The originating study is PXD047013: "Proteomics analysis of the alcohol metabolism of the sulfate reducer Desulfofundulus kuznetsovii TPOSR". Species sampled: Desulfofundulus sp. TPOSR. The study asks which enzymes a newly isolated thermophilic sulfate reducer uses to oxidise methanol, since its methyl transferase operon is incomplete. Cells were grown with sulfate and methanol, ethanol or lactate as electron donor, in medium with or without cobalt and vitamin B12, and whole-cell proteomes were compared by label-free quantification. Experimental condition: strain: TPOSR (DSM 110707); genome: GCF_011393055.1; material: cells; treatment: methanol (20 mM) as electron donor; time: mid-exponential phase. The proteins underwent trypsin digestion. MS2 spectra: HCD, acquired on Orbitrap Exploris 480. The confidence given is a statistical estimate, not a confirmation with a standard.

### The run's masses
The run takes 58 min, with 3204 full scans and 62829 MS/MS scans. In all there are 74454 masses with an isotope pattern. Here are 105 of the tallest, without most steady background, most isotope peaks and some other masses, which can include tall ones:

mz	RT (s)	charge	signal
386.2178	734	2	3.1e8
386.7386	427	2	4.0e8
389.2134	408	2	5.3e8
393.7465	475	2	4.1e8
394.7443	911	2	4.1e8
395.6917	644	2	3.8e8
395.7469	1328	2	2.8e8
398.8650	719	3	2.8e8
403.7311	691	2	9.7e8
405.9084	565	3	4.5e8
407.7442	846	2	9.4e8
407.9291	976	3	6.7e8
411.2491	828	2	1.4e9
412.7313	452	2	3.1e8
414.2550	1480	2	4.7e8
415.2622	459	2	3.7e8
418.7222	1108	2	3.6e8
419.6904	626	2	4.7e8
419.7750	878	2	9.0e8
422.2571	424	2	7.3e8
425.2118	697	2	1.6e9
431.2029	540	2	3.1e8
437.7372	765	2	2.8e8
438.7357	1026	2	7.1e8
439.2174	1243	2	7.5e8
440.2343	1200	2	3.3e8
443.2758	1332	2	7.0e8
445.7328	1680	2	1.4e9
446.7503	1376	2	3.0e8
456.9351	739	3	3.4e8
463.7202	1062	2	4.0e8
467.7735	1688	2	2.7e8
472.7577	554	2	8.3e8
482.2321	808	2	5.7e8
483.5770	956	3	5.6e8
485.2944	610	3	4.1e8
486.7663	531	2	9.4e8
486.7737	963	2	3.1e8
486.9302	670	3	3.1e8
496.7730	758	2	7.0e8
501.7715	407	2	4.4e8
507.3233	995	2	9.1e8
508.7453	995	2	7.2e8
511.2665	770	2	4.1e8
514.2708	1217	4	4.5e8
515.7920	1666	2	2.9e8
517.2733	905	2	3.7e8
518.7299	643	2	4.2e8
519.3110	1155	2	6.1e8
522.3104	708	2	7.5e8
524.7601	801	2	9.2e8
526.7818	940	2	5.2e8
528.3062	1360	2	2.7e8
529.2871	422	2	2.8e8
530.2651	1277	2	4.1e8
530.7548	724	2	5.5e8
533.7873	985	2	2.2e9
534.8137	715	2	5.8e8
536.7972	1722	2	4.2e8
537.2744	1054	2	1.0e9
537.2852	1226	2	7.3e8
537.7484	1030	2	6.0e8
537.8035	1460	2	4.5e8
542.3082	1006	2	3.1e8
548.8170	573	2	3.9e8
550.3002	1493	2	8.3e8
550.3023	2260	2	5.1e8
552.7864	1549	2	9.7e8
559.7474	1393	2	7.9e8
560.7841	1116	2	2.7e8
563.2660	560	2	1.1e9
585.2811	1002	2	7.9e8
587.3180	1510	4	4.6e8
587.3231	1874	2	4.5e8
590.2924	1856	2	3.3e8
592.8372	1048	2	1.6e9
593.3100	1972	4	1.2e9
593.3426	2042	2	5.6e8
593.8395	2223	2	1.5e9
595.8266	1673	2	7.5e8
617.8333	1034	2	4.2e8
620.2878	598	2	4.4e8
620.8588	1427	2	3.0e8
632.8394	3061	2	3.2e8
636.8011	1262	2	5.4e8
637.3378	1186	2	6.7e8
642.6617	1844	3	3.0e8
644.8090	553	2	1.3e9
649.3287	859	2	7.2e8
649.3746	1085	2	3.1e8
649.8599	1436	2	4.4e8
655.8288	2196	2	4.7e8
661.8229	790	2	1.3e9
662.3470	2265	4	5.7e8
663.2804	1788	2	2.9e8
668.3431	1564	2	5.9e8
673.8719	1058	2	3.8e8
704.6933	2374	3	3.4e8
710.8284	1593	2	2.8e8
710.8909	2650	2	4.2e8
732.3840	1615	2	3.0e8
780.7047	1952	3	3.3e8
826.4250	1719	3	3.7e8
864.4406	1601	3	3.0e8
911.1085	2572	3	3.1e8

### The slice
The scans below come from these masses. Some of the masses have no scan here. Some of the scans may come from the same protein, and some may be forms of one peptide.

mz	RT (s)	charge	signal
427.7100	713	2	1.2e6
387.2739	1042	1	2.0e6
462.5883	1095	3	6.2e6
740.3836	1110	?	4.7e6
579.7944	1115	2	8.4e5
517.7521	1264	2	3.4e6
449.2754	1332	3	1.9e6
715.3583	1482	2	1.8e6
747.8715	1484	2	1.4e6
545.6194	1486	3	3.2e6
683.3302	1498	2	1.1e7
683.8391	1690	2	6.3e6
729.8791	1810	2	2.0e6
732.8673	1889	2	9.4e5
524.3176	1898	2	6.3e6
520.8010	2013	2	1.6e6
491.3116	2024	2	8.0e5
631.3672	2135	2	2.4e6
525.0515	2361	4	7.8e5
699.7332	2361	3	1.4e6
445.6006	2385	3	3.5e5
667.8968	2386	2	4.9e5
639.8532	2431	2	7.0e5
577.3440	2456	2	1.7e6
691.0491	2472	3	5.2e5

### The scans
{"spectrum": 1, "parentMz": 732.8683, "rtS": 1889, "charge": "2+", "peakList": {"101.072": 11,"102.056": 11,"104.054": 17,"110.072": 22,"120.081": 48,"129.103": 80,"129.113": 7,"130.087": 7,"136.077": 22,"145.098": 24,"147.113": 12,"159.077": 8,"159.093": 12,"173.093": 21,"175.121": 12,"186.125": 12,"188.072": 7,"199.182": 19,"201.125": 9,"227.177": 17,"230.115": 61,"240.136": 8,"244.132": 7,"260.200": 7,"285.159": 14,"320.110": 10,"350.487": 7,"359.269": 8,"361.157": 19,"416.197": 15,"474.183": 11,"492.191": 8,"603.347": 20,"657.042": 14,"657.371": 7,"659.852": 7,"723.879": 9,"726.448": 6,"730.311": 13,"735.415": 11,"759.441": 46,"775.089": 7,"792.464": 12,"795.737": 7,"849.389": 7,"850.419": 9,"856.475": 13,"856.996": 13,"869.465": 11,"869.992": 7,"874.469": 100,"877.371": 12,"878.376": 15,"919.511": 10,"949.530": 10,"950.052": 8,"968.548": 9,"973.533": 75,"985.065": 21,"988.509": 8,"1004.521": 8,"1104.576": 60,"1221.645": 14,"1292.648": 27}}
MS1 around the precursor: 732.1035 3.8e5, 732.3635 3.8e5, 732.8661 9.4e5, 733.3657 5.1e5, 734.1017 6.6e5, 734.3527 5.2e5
Candidate: TAGMMVDGVSEVLR, 99%
Fragment matches: 102.06 -> E immonium; 104.05 -> M immonium; 129.11 -> R immonium; 145.10 -> a2; 173.09 -> b2; 175.12 -> y1; 230.12 -> b3; 244.13 -> internal GVS; 320.11 -> internal GMM; 361.16 -> b4; 474.18 -> b5-H2O; 492.19 -> b5; 603.35 -> y5; 759.44 -> y7; 874.47 -> y8; 973.53 -> y9; 1104.58 -> y10; 1292.65 -> y12

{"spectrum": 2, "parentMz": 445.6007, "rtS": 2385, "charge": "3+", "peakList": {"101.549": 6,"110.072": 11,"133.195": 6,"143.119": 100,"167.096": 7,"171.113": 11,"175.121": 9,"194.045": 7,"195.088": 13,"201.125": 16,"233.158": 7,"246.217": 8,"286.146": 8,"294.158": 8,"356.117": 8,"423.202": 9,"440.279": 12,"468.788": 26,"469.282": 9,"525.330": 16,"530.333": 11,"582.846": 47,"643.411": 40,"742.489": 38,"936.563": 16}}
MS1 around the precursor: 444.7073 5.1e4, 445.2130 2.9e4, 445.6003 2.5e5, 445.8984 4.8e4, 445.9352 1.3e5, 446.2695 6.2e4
Candidate: GIDIGHVLEIIR, 99%
Fragment matches: 110.07 -> H immonium; 143.12 -> a2; 167.10 -> internal GH-CO; 171.11 -> b2; 175.12 -> y1; 195.09 -> internal GH; 286.15 -> b3; 294.16 -> internal GHV; 423.20 -> internal DIGH; 440.28 -> y7^2; 468.79 -> y8^2; 525.33 -> y9^2; 530.33 -> y4; 582.85 -> y10^2; 643.41 -> y5; 742.49 -> y6; 936.56 -> y8

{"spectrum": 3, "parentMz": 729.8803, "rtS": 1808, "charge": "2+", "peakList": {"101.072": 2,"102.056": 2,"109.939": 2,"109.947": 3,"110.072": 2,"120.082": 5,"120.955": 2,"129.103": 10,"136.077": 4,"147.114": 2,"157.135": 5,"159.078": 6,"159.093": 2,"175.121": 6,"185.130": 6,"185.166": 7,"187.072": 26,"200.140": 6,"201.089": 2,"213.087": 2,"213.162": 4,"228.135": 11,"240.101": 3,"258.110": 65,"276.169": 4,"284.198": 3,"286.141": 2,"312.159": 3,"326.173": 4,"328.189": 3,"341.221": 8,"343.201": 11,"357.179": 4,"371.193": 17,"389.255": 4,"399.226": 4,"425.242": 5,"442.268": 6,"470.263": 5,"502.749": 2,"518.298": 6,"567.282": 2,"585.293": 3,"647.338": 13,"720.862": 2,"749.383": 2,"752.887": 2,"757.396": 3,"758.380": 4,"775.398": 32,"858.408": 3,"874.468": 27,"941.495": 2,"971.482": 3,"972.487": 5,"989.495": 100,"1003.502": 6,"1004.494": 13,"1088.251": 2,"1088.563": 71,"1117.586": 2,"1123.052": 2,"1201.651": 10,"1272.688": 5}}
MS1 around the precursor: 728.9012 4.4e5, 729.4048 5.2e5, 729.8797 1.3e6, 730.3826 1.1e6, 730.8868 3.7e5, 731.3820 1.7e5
Candidate: GEALVDVQEELTR, 99%
Fragment matches: 101.07 -> Q immonium; 102.06 -> E immonium; 157.14 -> internal AL-CO; 159.08 -> a2; 175.12 -> y1; 185.13 -> internal AL; 185.17 -> internal LV-CO; 187.07 -> b2; 200.14 -> internal VQ-CO; 201.09 -> internal EA; 213.16 -> internal LV; 228.14 -> internal VQ; 240.10 -> b3-H2O; 258.11 -> b3; 276.17 -> y2; 284.20 -> internal ALV; 328.19 -> internal LVD; 343.20 -> a4; 357.18 -> internal VQE; 371.19 -> b4; 389.26 -> y3; 399.23 -> internal ALVD; 442.27 -> a5; 470.26 -> b5; 518.30 -> y4; 567.28 -> b6-H2O; 585.29 -> b6; 647.34 -> y5; 757.40 -> y6-H2O; 758.38 -> y6-NH3; 775.40 -> y6; 874.47 -> y7; 971.48 -> y8-H2O; 989.50 -> y8; 1088.56 -> y9; 1201.65 -> y10; 1272.69 -> y11

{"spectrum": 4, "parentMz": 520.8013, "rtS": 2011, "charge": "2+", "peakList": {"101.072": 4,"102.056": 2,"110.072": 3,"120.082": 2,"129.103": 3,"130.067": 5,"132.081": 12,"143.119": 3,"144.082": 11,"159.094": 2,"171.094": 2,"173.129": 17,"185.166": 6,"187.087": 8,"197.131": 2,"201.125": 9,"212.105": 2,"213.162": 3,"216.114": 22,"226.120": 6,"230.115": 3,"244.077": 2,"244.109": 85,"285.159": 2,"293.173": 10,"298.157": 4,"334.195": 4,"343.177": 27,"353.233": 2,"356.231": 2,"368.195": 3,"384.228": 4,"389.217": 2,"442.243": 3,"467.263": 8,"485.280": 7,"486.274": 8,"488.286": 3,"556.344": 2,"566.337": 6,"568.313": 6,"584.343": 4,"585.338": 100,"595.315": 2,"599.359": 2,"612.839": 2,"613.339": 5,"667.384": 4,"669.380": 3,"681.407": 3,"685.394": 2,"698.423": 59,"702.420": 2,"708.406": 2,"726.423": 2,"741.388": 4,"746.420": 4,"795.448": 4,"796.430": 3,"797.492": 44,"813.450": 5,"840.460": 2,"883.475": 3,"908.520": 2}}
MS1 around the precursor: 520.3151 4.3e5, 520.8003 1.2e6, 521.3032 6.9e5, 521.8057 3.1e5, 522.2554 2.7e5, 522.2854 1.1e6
Candidate: GWVLPVRDV, 99%
Fragment matches: 159.09 -> W immonium; 185.17 -> internal VL-CO; 197.13 -> internal PV; 213.16 -> internal VL; 216.11 -> a2; 244.11 -> b2; 293.17 -> y5^2; 343.18 -> b3; 353.23 -> internal PVR; 389.22 -> y3; 488.29 -> y4; 568.31 -> y5-NH3; 585.34 -> y5; 698.42 -> y6; 797.49 -> y7

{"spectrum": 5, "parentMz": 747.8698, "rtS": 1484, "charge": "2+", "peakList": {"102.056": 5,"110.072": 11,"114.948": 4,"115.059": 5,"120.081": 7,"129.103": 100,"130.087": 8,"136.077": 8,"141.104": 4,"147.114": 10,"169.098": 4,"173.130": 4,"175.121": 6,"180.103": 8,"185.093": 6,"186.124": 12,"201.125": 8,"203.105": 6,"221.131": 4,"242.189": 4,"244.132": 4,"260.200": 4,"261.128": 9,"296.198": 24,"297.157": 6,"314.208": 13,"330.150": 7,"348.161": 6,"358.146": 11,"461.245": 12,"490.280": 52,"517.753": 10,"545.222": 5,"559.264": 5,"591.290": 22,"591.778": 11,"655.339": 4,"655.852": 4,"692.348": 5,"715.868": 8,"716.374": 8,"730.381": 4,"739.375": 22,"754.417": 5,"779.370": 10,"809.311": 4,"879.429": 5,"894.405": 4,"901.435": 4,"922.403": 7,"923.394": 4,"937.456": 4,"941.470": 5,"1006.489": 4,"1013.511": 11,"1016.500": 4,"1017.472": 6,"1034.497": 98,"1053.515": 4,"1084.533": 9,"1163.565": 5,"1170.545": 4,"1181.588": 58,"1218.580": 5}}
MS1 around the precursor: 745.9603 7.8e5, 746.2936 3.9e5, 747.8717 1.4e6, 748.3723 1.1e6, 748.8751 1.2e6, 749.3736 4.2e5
Candidate: ISLM[Oxidation]PGTSSDPAFR, 99%
Fragment matches: 120.08 -> F immonium; 173.13 -> a2; 175.12 -> y1; 201.13 -> b2; 296.20 -> b3-H2O; 314.21 -> b3; 330.15 -> internal SLM[Oxidation]-H2O; 348.16 -> internal SLM[Oxidation]; 461.25 -> b4; 490.28 -> y4; 517.75 -> y10^2; 545.22 -> internal PGTSSD; 692.35 -> y6; 715.87 -> prec-CH4SO^2; 716.37 -> b7; 779.37 -> y7; 937.46 -> y9; 941.47 -> b10-CH4SO; 1016.50 -> y10-H2O; 1017.47 -> y10-NH3; 1034.50 -> y10

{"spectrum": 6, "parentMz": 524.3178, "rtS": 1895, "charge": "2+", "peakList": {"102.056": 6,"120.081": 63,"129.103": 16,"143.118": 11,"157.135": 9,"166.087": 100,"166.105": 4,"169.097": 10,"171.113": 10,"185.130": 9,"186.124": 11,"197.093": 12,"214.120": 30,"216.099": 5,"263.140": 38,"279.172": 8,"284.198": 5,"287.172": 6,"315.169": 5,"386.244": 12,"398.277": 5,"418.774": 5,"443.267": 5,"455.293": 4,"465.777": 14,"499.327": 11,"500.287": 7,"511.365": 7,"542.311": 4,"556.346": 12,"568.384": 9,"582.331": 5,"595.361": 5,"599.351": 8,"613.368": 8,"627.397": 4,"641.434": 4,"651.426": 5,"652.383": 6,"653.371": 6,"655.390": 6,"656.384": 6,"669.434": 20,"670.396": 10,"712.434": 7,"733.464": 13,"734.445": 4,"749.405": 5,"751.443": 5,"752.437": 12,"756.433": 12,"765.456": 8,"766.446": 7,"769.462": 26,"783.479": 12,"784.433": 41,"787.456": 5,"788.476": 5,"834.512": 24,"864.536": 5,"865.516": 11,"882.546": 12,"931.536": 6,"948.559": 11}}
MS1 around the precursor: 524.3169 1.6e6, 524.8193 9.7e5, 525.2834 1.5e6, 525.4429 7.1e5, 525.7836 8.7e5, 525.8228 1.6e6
Candidate: VNTGKVIGLF, 99%
Fragment matches: 120.08 -> F immonium; 143.12 -> internal IG-CO; 166.09 -> y1; 171.11 -> internal IG; 186.12 -> a2; 197.09 -> b2-NH3; 214.12 -> b2; 216.10 -> internal NT; 279.17 -> y2; 284.20 -> internal IGL; 287.17 -> a3; 315.17 -> b3; 386.24 -> internal TGKV; 398.28 -> internal GKVI; 465.78 -> y9-H2O^2; 500.29 -> b5; 582.33 -> b6-NH3; 599.35 -> b6; 712.43 -> b7; 733.46 -> y7; 751.44 -> b8-H2O; 752.44 -> b8-NH3; 769.46 -> b8; 834.51 -> y8; 864.54 -> b9-H2O; 865.52 -> b9-NH3; 882.55 -> b9; 931.54 -> y9-NH3; 948.56 -> y9

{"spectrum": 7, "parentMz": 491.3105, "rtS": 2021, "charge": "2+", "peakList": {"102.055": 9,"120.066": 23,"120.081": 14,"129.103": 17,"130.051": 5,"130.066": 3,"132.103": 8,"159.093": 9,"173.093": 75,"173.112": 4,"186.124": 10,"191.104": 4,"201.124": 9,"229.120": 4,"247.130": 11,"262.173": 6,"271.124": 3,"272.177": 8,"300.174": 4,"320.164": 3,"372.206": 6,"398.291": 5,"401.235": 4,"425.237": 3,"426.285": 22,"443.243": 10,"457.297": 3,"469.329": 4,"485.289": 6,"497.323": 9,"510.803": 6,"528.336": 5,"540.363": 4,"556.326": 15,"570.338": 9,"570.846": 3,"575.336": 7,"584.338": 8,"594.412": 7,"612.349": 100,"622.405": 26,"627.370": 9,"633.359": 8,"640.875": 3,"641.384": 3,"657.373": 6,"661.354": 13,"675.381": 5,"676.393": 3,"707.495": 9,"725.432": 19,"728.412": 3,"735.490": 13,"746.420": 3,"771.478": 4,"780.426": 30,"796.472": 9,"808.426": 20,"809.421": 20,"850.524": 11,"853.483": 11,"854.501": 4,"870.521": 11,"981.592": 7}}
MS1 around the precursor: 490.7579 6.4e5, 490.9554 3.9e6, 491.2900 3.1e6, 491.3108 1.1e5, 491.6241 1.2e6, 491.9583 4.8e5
Candidate: GRVIPVIDL, 98%
Fragment matches: 132.10 -> y1; 229.12 -> y2-H2O; 247.13 -> y2; 262.17 -> b5^2; 398.29 -> a4; 426.29 -> b4; 594.41 -> a6; 622.41 -> b6; 707.50 -> a7; 735.49 -> b7; 850.52 -> b8

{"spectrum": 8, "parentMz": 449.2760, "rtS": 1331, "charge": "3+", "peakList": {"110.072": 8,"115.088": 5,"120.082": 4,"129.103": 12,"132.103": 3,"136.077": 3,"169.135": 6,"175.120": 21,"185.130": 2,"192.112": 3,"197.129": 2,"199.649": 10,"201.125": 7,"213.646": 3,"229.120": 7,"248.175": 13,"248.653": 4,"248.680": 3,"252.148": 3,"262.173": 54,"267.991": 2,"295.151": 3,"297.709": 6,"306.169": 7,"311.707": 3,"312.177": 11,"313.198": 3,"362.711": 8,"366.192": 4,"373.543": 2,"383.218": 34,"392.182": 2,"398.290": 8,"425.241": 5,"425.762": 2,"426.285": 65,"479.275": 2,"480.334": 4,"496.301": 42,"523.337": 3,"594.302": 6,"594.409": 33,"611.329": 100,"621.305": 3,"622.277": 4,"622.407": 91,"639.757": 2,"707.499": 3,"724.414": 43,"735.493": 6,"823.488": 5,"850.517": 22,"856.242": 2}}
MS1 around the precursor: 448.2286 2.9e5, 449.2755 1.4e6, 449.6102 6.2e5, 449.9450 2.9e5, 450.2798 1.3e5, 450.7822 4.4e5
Compared with scan 7, the neutral mass is about 364.20 Da heavier. The peaks in common include scan 7's b4, b5^2, b6, b7 and b8. Shifted by that mass: scan 7's y1 to 496.30 (y4 here), y2 to 611.33 (y5 here).
Candidate: GRVIPVIDLAHR, 99%
Fragment matches: 110.07 -> H immonium; 169.14 -> internal PV-CO; 175.12 -> y1; 185.13 -> internal LA; 192.11 -> y3^2; 197.13 -> internal PV; 201.13 -> internal ID-CO; 213.65 -> b4^2; 229.12 -> internal ID; 248.65 -> y4^2; 262.17 -> b5^2; 295.15 -> y2-NH3; 306.17 -> y5^2; 311.71 -> b6^2; 312.18 -> y2; 313.20 -> b3; 362.71 -> y6^2; 366.19 -> y3-NH3; 383.22 -> y3; 398.29 -> a4; 425.24 -> internal PVID; 425.76 -> b8^2; 426.29 -> b4; 479.28 -> y4-NH3; 496.30 -> y4; 523.34 -> b5; 594.30 -> y5-NH3; 594.41 -> a6; 611.33 -> y5; 622.41 -> b6; 707.50 -> a7; 724.41 -> y6; 735.49 -> b7; 823.49 -> y7; 850.52 -> b8

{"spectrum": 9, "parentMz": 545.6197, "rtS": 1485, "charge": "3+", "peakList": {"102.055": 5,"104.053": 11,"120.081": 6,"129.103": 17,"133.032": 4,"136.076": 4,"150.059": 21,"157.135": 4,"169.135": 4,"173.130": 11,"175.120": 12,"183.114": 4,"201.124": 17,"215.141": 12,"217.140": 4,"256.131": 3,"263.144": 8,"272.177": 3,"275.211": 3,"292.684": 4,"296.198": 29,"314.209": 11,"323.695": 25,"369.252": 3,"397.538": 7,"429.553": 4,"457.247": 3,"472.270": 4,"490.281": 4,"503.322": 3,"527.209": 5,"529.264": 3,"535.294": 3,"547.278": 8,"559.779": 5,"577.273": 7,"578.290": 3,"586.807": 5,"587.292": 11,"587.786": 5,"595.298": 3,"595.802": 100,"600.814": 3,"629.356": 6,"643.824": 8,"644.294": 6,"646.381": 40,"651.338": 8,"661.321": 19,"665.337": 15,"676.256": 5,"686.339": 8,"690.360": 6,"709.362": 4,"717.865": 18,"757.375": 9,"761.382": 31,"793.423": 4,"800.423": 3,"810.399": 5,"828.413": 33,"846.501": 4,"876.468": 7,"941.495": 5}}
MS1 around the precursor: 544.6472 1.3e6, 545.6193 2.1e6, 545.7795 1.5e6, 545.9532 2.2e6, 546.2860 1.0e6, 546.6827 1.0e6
Compared with scan 5, the neutral mass is about 140.11 Da heavier. The peaks in common include scan 5's b2, b3 and y1.
Candidate: ISLMPGTSSDPAFRR, 99%
Fragment matches: 104.05 -> M immonium; 120.08 -> F immonium; 173.13 -> a2; 175.12 -> y1; 183.11 -> b2-H2O; 201.12 -> b2; 256.13 -> internal PGT; 296.20 -> b3-H2O; 314.21 -> b3; 323.70 -> y5^2; 472.27 -> internal PAFR; 547.28 -> y10^2; 587.29 -> y11-NH3^2; 595.80 -> y11^2; 629.36 -> y5-NH3; 646.38 -> y5; 661.32 -> y12^2; 717.87 -> y13^2; 761.38 -> y14^2

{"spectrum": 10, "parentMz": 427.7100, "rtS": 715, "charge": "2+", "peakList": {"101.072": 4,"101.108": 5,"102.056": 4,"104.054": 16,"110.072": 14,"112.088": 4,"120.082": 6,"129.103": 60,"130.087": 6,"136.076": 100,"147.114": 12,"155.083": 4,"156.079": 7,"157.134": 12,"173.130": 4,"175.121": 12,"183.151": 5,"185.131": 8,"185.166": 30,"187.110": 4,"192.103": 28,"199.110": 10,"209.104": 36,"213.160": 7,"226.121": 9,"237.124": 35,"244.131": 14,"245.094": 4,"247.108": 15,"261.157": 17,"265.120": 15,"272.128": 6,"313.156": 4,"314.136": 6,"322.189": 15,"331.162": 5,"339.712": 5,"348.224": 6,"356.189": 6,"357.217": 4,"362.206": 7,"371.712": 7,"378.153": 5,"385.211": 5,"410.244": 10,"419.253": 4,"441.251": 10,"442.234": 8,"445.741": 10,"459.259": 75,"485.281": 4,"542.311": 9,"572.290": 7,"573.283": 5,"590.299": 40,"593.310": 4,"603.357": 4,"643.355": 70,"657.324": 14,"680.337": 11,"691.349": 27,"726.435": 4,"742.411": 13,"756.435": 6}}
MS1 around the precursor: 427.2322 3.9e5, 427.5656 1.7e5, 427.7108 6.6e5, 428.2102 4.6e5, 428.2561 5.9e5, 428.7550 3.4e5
Candidate: YTMPTNK, 99%
Fragment matches: 101.11 -> K immonium; 104.05 -> M immonium; 129.10 -> y1-H2O; 130.09 -> y1-NH3; 136.08 -> Y immonium; 147.11 -> y1; 199.11 -> internal PT; 237.12 -> a2; 244.13 -> y2-NH3; 247.11 -> b2-H2O; 261.16 -> y2; 265.12 -> b2; 313.16 -> internal PTN; 362.21 -> y3; 378.15 -> b3-H2O; 441.25 -> y4-H2O; 442.23 -> y4-NH3; 459.26 -> y4; 572.29 -> y5-H2O; 590.30 -> y5; 691.35 -> y6

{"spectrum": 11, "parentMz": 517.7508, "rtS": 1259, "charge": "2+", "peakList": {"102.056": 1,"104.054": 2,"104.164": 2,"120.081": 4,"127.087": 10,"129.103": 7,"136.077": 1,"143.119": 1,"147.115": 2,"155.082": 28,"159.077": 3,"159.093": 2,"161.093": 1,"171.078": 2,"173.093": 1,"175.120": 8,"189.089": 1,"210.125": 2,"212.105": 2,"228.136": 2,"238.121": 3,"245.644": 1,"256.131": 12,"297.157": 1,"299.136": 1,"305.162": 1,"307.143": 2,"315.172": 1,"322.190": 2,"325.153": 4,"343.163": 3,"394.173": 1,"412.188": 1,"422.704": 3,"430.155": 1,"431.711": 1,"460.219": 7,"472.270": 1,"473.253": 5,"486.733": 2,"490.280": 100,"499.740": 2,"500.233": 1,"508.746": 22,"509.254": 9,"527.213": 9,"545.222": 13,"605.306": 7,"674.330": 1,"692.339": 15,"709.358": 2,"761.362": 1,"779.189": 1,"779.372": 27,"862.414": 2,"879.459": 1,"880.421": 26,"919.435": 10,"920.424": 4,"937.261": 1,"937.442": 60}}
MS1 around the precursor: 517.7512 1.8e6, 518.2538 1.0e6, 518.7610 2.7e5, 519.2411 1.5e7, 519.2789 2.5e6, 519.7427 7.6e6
Compared with scan 5, this peptide measures about 460.24 Da lighter. Recurring here: scan 5's y1, y4, y6, y7 and y9. Shifted by that mass: scan 5's b7 to 256.13 (b3 here).
Candidate: PGTSSDPAFR, 99%
Fragment matches: 120.08 -> F immonium; 127.09 -> a2; 155.08 -> b2; 159.08 -> internal GT; 161.09 -> internal TS-CO; 171.08 -> internal TS-H2O; 175.12 -> y1; 189.09 -> internal TS; 228.14 -> a3; 238.12 -> b3-H2O; 256.13 -> b3; 305.16 -> y2-NH3; 322.19 -> y2; 325.15 -> b4-H2O; 343.16 -> b4; 412.19 -> b5-H2O; 431.71 -> y8-H2O^2; 460.22 -> y9-H2O^2; 472.27 -> y4-H2O; 473.25 -> y4-NH3; 490.28 -> y4; 508.75 -> prec-H2O^2; 527.21 -> b6-H2O; 545.22 -> b6; 605.31 -> y5; 674.33 -> y6-H2O; 692.34 -> y6; 761.36 -> y7-H2O; 779.37 -> y7; 862.41 -> y8-H2O; 880.42 -> y8; 919.44 -> y9-H2O; 920.42 -> y9-NH3; 937.44 -> y9

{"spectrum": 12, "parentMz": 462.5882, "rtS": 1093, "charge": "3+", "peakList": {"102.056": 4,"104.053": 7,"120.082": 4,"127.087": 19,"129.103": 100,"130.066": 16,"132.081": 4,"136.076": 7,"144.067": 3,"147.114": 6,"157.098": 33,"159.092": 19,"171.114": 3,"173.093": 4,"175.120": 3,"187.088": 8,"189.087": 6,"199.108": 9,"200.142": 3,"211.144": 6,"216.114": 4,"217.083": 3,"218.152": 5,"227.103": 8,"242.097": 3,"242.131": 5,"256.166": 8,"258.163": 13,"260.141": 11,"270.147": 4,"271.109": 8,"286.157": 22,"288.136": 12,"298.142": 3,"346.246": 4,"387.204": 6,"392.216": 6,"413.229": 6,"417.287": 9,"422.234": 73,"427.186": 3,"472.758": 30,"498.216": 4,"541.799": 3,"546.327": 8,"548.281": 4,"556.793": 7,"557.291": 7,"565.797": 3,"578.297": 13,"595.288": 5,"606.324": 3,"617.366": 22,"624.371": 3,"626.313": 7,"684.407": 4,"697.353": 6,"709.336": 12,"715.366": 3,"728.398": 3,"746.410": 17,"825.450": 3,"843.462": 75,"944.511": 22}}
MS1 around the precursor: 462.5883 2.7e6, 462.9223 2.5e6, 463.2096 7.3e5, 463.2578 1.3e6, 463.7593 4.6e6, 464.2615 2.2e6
Candidate: GVVWTPEAEAKAK, 99%
Fragment matches: 102.06 -> E immonium; 129.10 -> a2; 147.11 -> y1; 157.10 -> b2; 159.09 -> W immonium; 171.11 -> internal TP-CO; 199.11 -> internal TP; 200.14 -> y2-H2O; 218.15 -> y2; 227.10 -> internal PE; 256.17 -> b3; 258.16 -> internal VW-CO; 260.14 -> internal WT-CO; 286.16 -> internal VW; 288.14 -> internal WT; 298.14 -> internal PEA; 346.25 -> y3; 387.20 -> internal VWT; 413.23 -> y8-H2O^2; 417.29 -> y4; 422.23 -> y8^2; 427.19 -> internal PEAE; 472.76 -> y9^2; 546.33 -> y5; 556.79 -> y10-H2O^2; 557.29 -> y10-NH3^2; 565.80 -> y10^2; 606.32 -> y11-H2O^2; 617.37 -> y6; 728.40 -> y7-H2O; 746.41 -> y7; 825.45 -> y8-H2O; 843.46 -> y8; 944.51 -> y9

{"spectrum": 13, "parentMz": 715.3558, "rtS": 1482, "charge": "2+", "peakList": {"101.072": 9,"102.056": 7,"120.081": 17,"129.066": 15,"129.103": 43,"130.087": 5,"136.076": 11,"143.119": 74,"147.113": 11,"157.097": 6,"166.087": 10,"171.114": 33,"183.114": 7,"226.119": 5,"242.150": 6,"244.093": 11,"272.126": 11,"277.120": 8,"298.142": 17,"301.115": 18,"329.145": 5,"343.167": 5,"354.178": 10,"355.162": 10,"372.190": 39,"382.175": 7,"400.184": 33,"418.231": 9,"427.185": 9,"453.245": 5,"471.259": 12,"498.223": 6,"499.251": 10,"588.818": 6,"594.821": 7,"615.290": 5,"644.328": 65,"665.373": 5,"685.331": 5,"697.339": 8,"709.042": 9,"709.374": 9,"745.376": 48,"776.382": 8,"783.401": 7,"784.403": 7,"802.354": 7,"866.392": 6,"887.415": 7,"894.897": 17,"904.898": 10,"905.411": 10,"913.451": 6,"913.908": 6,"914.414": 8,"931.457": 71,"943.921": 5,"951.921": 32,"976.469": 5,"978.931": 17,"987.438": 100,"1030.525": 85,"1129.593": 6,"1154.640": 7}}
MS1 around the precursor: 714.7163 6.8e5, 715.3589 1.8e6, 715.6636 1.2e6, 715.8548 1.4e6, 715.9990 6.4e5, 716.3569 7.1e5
Candidate: GADGVVWTPEAEAK, 99%
Fragment matches: 101.07 -> a2; 102.06 -> E immonium; 129.07 -> b2; 129.10 -> y1-H2O; 130.09 -> y1-NH3; 147.11 -> y1; 244.09 -> b3; 272.13 -> internal DGV; 298.14 -> internal PEA; 301.12 -> b4; 372.19 -> a5; 382.18 -> b5-H2O; 400.18 -> b5; 418.23 -> y4; 427.19 -> internal PEAE; 471.26 -> a6; 498.22 -> internal PEAEA; 499.25 -> b6; 644.33 -> y6; 685.33 -> b7; 745.38 -> y7; 913.45 -> y8-H2O; 931.46 -> y8; 1030.53 -> y9; 1129.59 -> y10

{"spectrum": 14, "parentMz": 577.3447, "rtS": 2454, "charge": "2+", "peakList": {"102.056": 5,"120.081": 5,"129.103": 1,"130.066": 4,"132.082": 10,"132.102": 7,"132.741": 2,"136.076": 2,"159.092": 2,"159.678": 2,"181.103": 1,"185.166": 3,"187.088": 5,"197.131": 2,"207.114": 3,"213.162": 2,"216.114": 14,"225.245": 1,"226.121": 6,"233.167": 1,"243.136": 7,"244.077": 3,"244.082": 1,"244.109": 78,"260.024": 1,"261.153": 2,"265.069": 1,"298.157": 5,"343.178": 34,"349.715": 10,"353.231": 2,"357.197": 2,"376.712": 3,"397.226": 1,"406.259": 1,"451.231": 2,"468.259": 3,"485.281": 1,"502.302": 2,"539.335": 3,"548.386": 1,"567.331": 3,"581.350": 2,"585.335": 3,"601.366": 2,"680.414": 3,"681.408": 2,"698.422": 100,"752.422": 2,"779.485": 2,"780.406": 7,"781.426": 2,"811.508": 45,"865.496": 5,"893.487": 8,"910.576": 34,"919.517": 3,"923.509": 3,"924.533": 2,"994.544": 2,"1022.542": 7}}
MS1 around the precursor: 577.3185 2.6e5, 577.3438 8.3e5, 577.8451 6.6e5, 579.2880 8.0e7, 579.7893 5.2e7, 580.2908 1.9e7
Compared with scan 4, the neutral mass is about 113.09 Da heavier. Recurring here: that scan's b2 and b3. Moved by the same mass, divided by the ion's charge: scan 4's y3 to 502.30 (y4 here), y4 to 601.37 (y5 here), y5 to 698.42 (y6 here), y5^2 to 349.72 (y6^2 here), y6 to 811.51 (y7 here).
Candidate: GWVLPVRDVL, 99%
Fragment matches: 132.10 -> y1; 159.09 -> W immonium; 197.13 -> internal PV; 213.16 -> y2-H2O; 216.11 -> a2; 244.11 -> b2; 343.18 -> b3; 349.72 -> y6^2; 353.23 -> internal PVR; 406.26 -> y7^2; 468.26 -> internal PVRD; 502.30 -> y4; 567.33 -> internal PVRDV; 601.37 -> y5; 680.41 -> y6-H2O; 698.42 -> y6; 811.51 -> y7; 910.58 -> y8; 923.51 -> b8

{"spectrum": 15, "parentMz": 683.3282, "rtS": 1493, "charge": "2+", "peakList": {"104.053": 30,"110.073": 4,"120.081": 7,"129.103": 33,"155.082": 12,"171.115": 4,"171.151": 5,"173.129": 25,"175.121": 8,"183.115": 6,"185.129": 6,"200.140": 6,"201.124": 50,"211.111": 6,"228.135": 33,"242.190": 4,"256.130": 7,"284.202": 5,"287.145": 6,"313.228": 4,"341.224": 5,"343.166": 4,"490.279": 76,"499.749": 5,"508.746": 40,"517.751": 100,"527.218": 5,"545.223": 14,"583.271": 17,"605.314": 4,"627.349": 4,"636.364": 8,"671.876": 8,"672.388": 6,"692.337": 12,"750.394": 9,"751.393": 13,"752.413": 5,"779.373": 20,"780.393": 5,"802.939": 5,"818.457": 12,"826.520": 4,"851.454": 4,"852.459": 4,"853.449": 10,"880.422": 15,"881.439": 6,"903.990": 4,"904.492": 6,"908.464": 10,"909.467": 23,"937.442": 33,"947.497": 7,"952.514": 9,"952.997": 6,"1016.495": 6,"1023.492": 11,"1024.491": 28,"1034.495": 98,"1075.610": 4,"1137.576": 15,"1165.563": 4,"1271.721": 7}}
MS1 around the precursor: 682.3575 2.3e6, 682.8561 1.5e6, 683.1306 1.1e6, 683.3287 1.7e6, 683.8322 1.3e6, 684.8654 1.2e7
Against scan 11, the neutral mass is about 331.15 Da heavier. The peaks in common include scan 11's y1, y4, y6, y7, y8 and y9.
Candidate: SLMPGTSSDPAFR, 99%
Fragment matches: 104.05 -> M immonium; 120.08 -> F immonium; 155.08 -> internal PG; 173.13 -> a2; 175.12 -> y1; 183.12 -> b2-H2O; 201.12 -> b2; 256.13 -> internal PGT; 490.28 -> y4; 508.75 -> y10-H2O^2; 517.75 -> y10^2; 545.22 -> internal PGTSSD; 583.27 -> y11^2; 692.34 -> y6; 779.37 -> y7; 880.42 -> y8; 937.44 -> y9; 1034.50 -> y10

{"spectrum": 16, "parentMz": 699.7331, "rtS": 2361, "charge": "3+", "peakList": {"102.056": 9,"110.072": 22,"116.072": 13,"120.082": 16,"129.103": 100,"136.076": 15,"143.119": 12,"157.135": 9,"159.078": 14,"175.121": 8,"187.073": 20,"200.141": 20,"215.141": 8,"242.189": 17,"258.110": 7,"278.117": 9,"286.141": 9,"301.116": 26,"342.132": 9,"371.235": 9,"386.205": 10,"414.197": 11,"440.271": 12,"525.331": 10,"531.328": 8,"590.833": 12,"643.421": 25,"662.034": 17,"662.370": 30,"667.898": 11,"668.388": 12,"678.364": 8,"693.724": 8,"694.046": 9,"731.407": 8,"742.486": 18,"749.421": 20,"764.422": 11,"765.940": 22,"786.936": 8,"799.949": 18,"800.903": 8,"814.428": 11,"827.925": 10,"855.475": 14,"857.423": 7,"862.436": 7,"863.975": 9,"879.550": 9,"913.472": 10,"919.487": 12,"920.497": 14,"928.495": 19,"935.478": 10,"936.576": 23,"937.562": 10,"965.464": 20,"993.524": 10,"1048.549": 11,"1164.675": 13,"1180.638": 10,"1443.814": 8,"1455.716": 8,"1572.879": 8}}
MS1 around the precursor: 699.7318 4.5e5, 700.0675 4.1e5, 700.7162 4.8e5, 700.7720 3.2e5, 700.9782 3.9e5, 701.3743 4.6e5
Against scan 2, the neutral mass is about 762.40 Da heavier. Shared peaks include that scan's y1, y5, y6, y7^2, y8 and y9^2. Shifted by that mass: that scan's b3 to 1048.55 (b9 here).
Candidate: LKEQTYGIDIGHVLEIIR, 99%
Fragment matches: 102.06 -> E immonium; 110.07 -> H immonium; 136.08 -> Y immonium; 175.12 -> y1; 242.19 -> b2; 286.14 -> internal GID; 371.24 -> b3; 386.21 -> internal KEQ; 440.27 -> y7^2; 525.33 -> y9^2; 643.42 -> y5; 662.03 -> y17^3; 662.37 -> y17^3+i; 667.90 -> y12^2; 678.36 -> b12^2; 693.72 -> prec-H2O^3; 694.05 -> prec-NH3^3; 742.49 -> y6; 749.42 -> y13^2; 799.95 -> y14^2; 855.48 -> y15-NH3^2; 863.98 -> y15^2; 879.55 -> y7; 919.49 -> y16-H2O^2; 928.50 -> y16^2; 936.58 -> y8; 1048.55 -> b9; 1164.68 -> y10

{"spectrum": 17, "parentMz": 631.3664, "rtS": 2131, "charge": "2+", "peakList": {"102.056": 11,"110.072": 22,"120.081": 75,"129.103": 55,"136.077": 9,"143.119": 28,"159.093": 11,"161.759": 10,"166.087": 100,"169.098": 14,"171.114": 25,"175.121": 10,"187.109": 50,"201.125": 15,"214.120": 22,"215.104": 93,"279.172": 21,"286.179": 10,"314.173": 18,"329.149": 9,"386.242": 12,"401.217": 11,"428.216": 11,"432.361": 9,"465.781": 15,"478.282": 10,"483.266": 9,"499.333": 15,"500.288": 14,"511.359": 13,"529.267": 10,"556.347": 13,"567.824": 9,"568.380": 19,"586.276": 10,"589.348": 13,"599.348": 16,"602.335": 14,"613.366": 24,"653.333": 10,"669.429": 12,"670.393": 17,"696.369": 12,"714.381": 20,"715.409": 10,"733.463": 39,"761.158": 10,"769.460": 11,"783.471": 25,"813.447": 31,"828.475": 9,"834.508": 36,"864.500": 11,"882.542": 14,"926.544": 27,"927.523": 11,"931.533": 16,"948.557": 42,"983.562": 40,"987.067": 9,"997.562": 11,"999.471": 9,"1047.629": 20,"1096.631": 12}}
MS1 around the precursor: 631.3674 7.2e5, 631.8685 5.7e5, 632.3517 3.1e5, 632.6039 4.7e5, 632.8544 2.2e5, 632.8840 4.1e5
Against scan 6, this peptide measures about 214.10 Da heavier. The peaks in common include that scan's y1, y2, y7, y8 and y9. Moved by the same mass: that scan's b2 to 428.22 (b4 here), b3 to 529.27 (b5 here), b5 to 714.38 (b7 here), b6 to 813.45 (b8 here), b7 to 926.54 (b9 here).
Candidate: VDVNTGKVIGLF, 99%
Fragment matches: 120.08 -> F immonium; 143.12 -> internal IG-CO; 166.09 -> y1; 171.11 -> internal IG; 187.11 -> a2; 214.12 -> internal VN; 215.10 -> b2; 279.17 -> y2; 286.18 -> a3; 314.17 -> b3; 329.15 -> internal DVN; 386.24 -> internal TGKV; 401.22 -> internal NTGK; 428.22 -> b4; 465.78 -> y9-H2O^2; 529.27 -> b5; 586.28 -> b6; 696.37 -> b7-H2O; 714.38 -> b7; 733.46 -> y7; 813.45 -> b8; 834.51 -> y8; 926.54 -> b9; 931.53 -> y9-NH3; 948.56 -> y9; 983.56 -> b10; 1047.63 -> y10; 1096.63 -> b11

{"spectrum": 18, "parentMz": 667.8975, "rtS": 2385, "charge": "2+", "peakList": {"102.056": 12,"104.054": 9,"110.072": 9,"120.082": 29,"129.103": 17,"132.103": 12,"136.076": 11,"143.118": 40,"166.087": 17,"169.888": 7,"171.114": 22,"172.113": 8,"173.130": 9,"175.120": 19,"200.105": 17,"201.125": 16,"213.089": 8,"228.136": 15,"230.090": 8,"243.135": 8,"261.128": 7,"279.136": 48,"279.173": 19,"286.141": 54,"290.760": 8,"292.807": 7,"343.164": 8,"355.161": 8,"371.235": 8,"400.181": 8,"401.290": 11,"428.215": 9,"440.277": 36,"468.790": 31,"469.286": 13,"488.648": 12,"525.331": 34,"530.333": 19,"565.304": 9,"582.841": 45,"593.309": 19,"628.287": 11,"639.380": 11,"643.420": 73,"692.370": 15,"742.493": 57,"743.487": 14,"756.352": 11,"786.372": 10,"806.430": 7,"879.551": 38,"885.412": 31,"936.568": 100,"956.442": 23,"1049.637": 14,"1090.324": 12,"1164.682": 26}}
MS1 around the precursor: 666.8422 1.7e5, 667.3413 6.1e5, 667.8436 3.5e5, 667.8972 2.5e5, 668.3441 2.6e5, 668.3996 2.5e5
The same neutral mass as scan 2, at another charge and at about the same time. The peaks in common include that scan's y4, y5, y6, y7^2, y8, y8^2, y9^2 and y10^2.
Candidate: GIDIGHVLEIIR, 99%
Fragment matches: 102.06 -> E immonium; 110.07 -> H immonium; 143.12 -> a2; 171.11 -> b2; 175.12 -> y1; 243.14 -> internal LE; 286.14 -> b3; 401.29 -> y3; 440.28 -> y7^2; 468.79 -> y8^2; 525.33 -> y9^2; 530.33 -> y4; 582.84 -> y10^2; 593.31 -> b6; 639.38 -> y11^2; 643.42 -> y5; 692.37 -> b7; 742.49 -> y6; 879.55 -> y7; 936.57 -> y8; 1164.68 -> y10

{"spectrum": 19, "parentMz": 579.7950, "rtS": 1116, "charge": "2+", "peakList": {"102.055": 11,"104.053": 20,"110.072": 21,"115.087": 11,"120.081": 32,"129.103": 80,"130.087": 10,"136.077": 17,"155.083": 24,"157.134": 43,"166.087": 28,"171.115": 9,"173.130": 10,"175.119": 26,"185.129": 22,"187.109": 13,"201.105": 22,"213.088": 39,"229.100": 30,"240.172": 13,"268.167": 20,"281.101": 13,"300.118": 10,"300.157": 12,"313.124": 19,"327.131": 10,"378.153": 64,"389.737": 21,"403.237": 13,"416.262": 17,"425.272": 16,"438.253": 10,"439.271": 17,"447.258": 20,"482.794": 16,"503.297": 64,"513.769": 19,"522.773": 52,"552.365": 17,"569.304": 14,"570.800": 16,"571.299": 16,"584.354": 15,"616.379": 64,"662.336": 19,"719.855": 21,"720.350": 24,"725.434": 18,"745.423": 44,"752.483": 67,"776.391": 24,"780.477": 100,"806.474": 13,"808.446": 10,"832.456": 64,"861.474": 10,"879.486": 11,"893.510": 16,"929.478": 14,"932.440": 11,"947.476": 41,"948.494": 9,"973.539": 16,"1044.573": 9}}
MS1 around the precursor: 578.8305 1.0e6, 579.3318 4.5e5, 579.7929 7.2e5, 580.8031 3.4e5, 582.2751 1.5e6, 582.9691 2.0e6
Candidate: GGPDSELSAAVR, 99%
Fragment matches: 102.06 -> E immonium; 175.12 -> y1; 300.12 -> internal PDS; 327.13 -> b4; 416.26 -> y4; 503.30 -> y5; 513.77 -> y10-H2O^2; 522.77 -> y10^2; 616.38 -> y6; 745.42 -> y7; 832.46 -> y8; 929.48 -> y9-H2O; 947.48 -> y9

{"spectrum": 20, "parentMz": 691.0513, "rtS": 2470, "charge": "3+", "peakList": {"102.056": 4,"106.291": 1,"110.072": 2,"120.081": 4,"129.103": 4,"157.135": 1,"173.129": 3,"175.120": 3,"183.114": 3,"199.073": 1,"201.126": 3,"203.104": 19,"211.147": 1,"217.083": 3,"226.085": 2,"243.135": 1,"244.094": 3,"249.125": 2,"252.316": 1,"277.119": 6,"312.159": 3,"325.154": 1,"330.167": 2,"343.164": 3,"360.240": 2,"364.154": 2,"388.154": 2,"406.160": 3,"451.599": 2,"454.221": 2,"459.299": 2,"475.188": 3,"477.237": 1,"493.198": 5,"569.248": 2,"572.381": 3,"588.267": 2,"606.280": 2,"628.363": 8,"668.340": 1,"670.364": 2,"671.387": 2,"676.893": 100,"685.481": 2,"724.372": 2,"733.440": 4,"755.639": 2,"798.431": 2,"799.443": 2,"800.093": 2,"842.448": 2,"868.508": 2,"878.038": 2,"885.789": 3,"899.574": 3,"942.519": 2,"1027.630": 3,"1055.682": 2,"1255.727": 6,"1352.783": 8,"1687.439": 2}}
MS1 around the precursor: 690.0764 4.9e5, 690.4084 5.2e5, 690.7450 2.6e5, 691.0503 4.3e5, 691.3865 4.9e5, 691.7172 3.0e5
Candidate: LSEFEIPPMQDVLLVGKR, 99%
Fragment matches: 102.06 -> E immonium; 120.08 -> F immonium; 173.13 -> a2; 175.12 -> y1; 183.11 -> b2-H2O; 199.07 -> internal SE-H2O; 201.13 -> b2; 211.15 -> internal IP; 217.08 -> internal SE; 243.14 -> internal EI; 244.09 -> internal QD; 249.13 -> internal EF-CO; 277.12 -> internal EF; 312.16 -> b3-H2O; 330.17 -> b3; 343.16 -> internal QDV; 360.24 -> y3; 364.15 -> internal SEF; 388.15 -> internal EFE-H2O; 406.16 -> internal EFE; 459.30 -> y4; 477.24 -> b4; 493.20 -> internal SEFE; 572.38 -> y5; 588.27 -> b5-H2O; 606.28 -> b5; 628.36 -> y11^2; 676.89 -> y12^2; 685.48 -> y6; 733.44 -> y13^2; 899.57 -> y8; 1027.63 -> y9; 1255.73 -> y11; 1352.78 -> y12

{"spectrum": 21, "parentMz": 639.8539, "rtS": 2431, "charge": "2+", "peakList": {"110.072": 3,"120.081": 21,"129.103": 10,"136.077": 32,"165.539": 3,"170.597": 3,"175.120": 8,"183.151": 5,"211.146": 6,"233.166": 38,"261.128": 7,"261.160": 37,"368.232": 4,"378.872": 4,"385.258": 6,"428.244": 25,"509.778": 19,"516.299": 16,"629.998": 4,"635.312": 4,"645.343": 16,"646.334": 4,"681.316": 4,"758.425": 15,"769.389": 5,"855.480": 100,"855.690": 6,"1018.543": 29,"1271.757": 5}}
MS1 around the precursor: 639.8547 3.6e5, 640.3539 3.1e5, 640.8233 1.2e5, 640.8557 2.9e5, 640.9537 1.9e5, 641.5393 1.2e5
Candidate: FLYPLEMPLR, 99%
Fragment matches: 120.08 -> F immonium; 136.08 -> Y immonium; 175.12 -> y1; 183.15 -> internal PL-CO; 211.15 -> internal PL; 233.17 -> a2; 261.16 -> b2; 368.23 -> y3-NH3; 385.26 -> y3; 428.24 -> y7^2; 509.78 -> y8^2; 516.30 -> y4; 645.34 -> y5; 758.43 -> y6; 855.48 -> y7; 1018.54 -> y8

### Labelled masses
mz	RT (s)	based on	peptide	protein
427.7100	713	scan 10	YTMPTNK	Spore coat protein JC (A0A1M6I8S5)
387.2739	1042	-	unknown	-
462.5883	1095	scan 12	GVVWTPEAEAKAK	fhs
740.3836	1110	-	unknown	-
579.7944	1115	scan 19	GGPDSELSAAVR	Spore coat protein JC (A0A1M6I8S5)
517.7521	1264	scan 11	PGTSSDPAFR	fhs
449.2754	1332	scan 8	GRVIPVIDLAHR	CheW protein (A0A1M6K151)
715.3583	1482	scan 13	GADGVVWTPEAEAK	fhs
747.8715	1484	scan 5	ISLM[Oxidation]PGTSSDPAFR	fhs
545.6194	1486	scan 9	ISLMPGTSSDPAFRR	fhs
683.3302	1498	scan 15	SLMPGTSSDPAFR	fhs
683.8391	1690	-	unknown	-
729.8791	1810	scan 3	GEALVDVQEELTR	Spore coat protein JC (A0A1M6I8S5)
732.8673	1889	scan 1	TAGMMVDGVSEVLR	CheW protein (A0A1M6K151)
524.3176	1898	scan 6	VNTGKVIGLF	fhs
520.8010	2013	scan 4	GWVLPVRDV	fhs
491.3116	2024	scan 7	GRVIPVIDL	CheW protein (A0A1M6K151)
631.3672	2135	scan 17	VDVNTGKVIGLF	fhs
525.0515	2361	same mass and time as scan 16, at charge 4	LKEQTYGIDIGHVLEIIR	CheW protein (A0A1M6K151)
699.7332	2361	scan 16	LKEQTYGIDIGHVLEIIR	CheW protein (A0A1M6K151)
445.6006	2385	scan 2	GIDIGHVLEIIR	CheW protein (A0A1M6K151)
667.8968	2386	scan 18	GIDIGHVLEIIR	CheW protein (A0A1M6K151)
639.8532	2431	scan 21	FLYPLEMPLR	fhs
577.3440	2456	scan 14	GWVLPVRDVL	fhs
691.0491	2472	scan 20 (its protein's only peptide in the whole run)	LSEFEIPPMQDVLLVGKR	Uncharacterized protein (A0A1M6J1J7) (rests on one peptide)

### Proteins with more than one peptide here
- Scans 1, 2, 7, 8, 16 and 18: 5 peptides of CheW protein (SAMN02745219_02755, A0A1M6K151, Desulfofundulus thermosubterraneus). These scans cover residues 16-33, 55-66 and 89-102 of its 164 residues.
- Scans 3, 10 and 19: 3 peptides of Spore coat protein JC (SAMN02745219_02250, A0A1M6I8S5, Desulfofundulus thermosubterraneus). These scans cover residues 30-41, 47-53 and 174-186 of its 190 residues.
- Scans 4, 5, 6, 9, 11, 12, 13, 14, 15, 17 and 21: 11 peptides of Formate--tetrahydrofolate ligase (fhs, A0A1M6DXT7, Desulfofundulus thermosubterraneus). These scans cover residues 464-473, 485-500, 534-543, 558-572 and 575-586 of its 586 residues.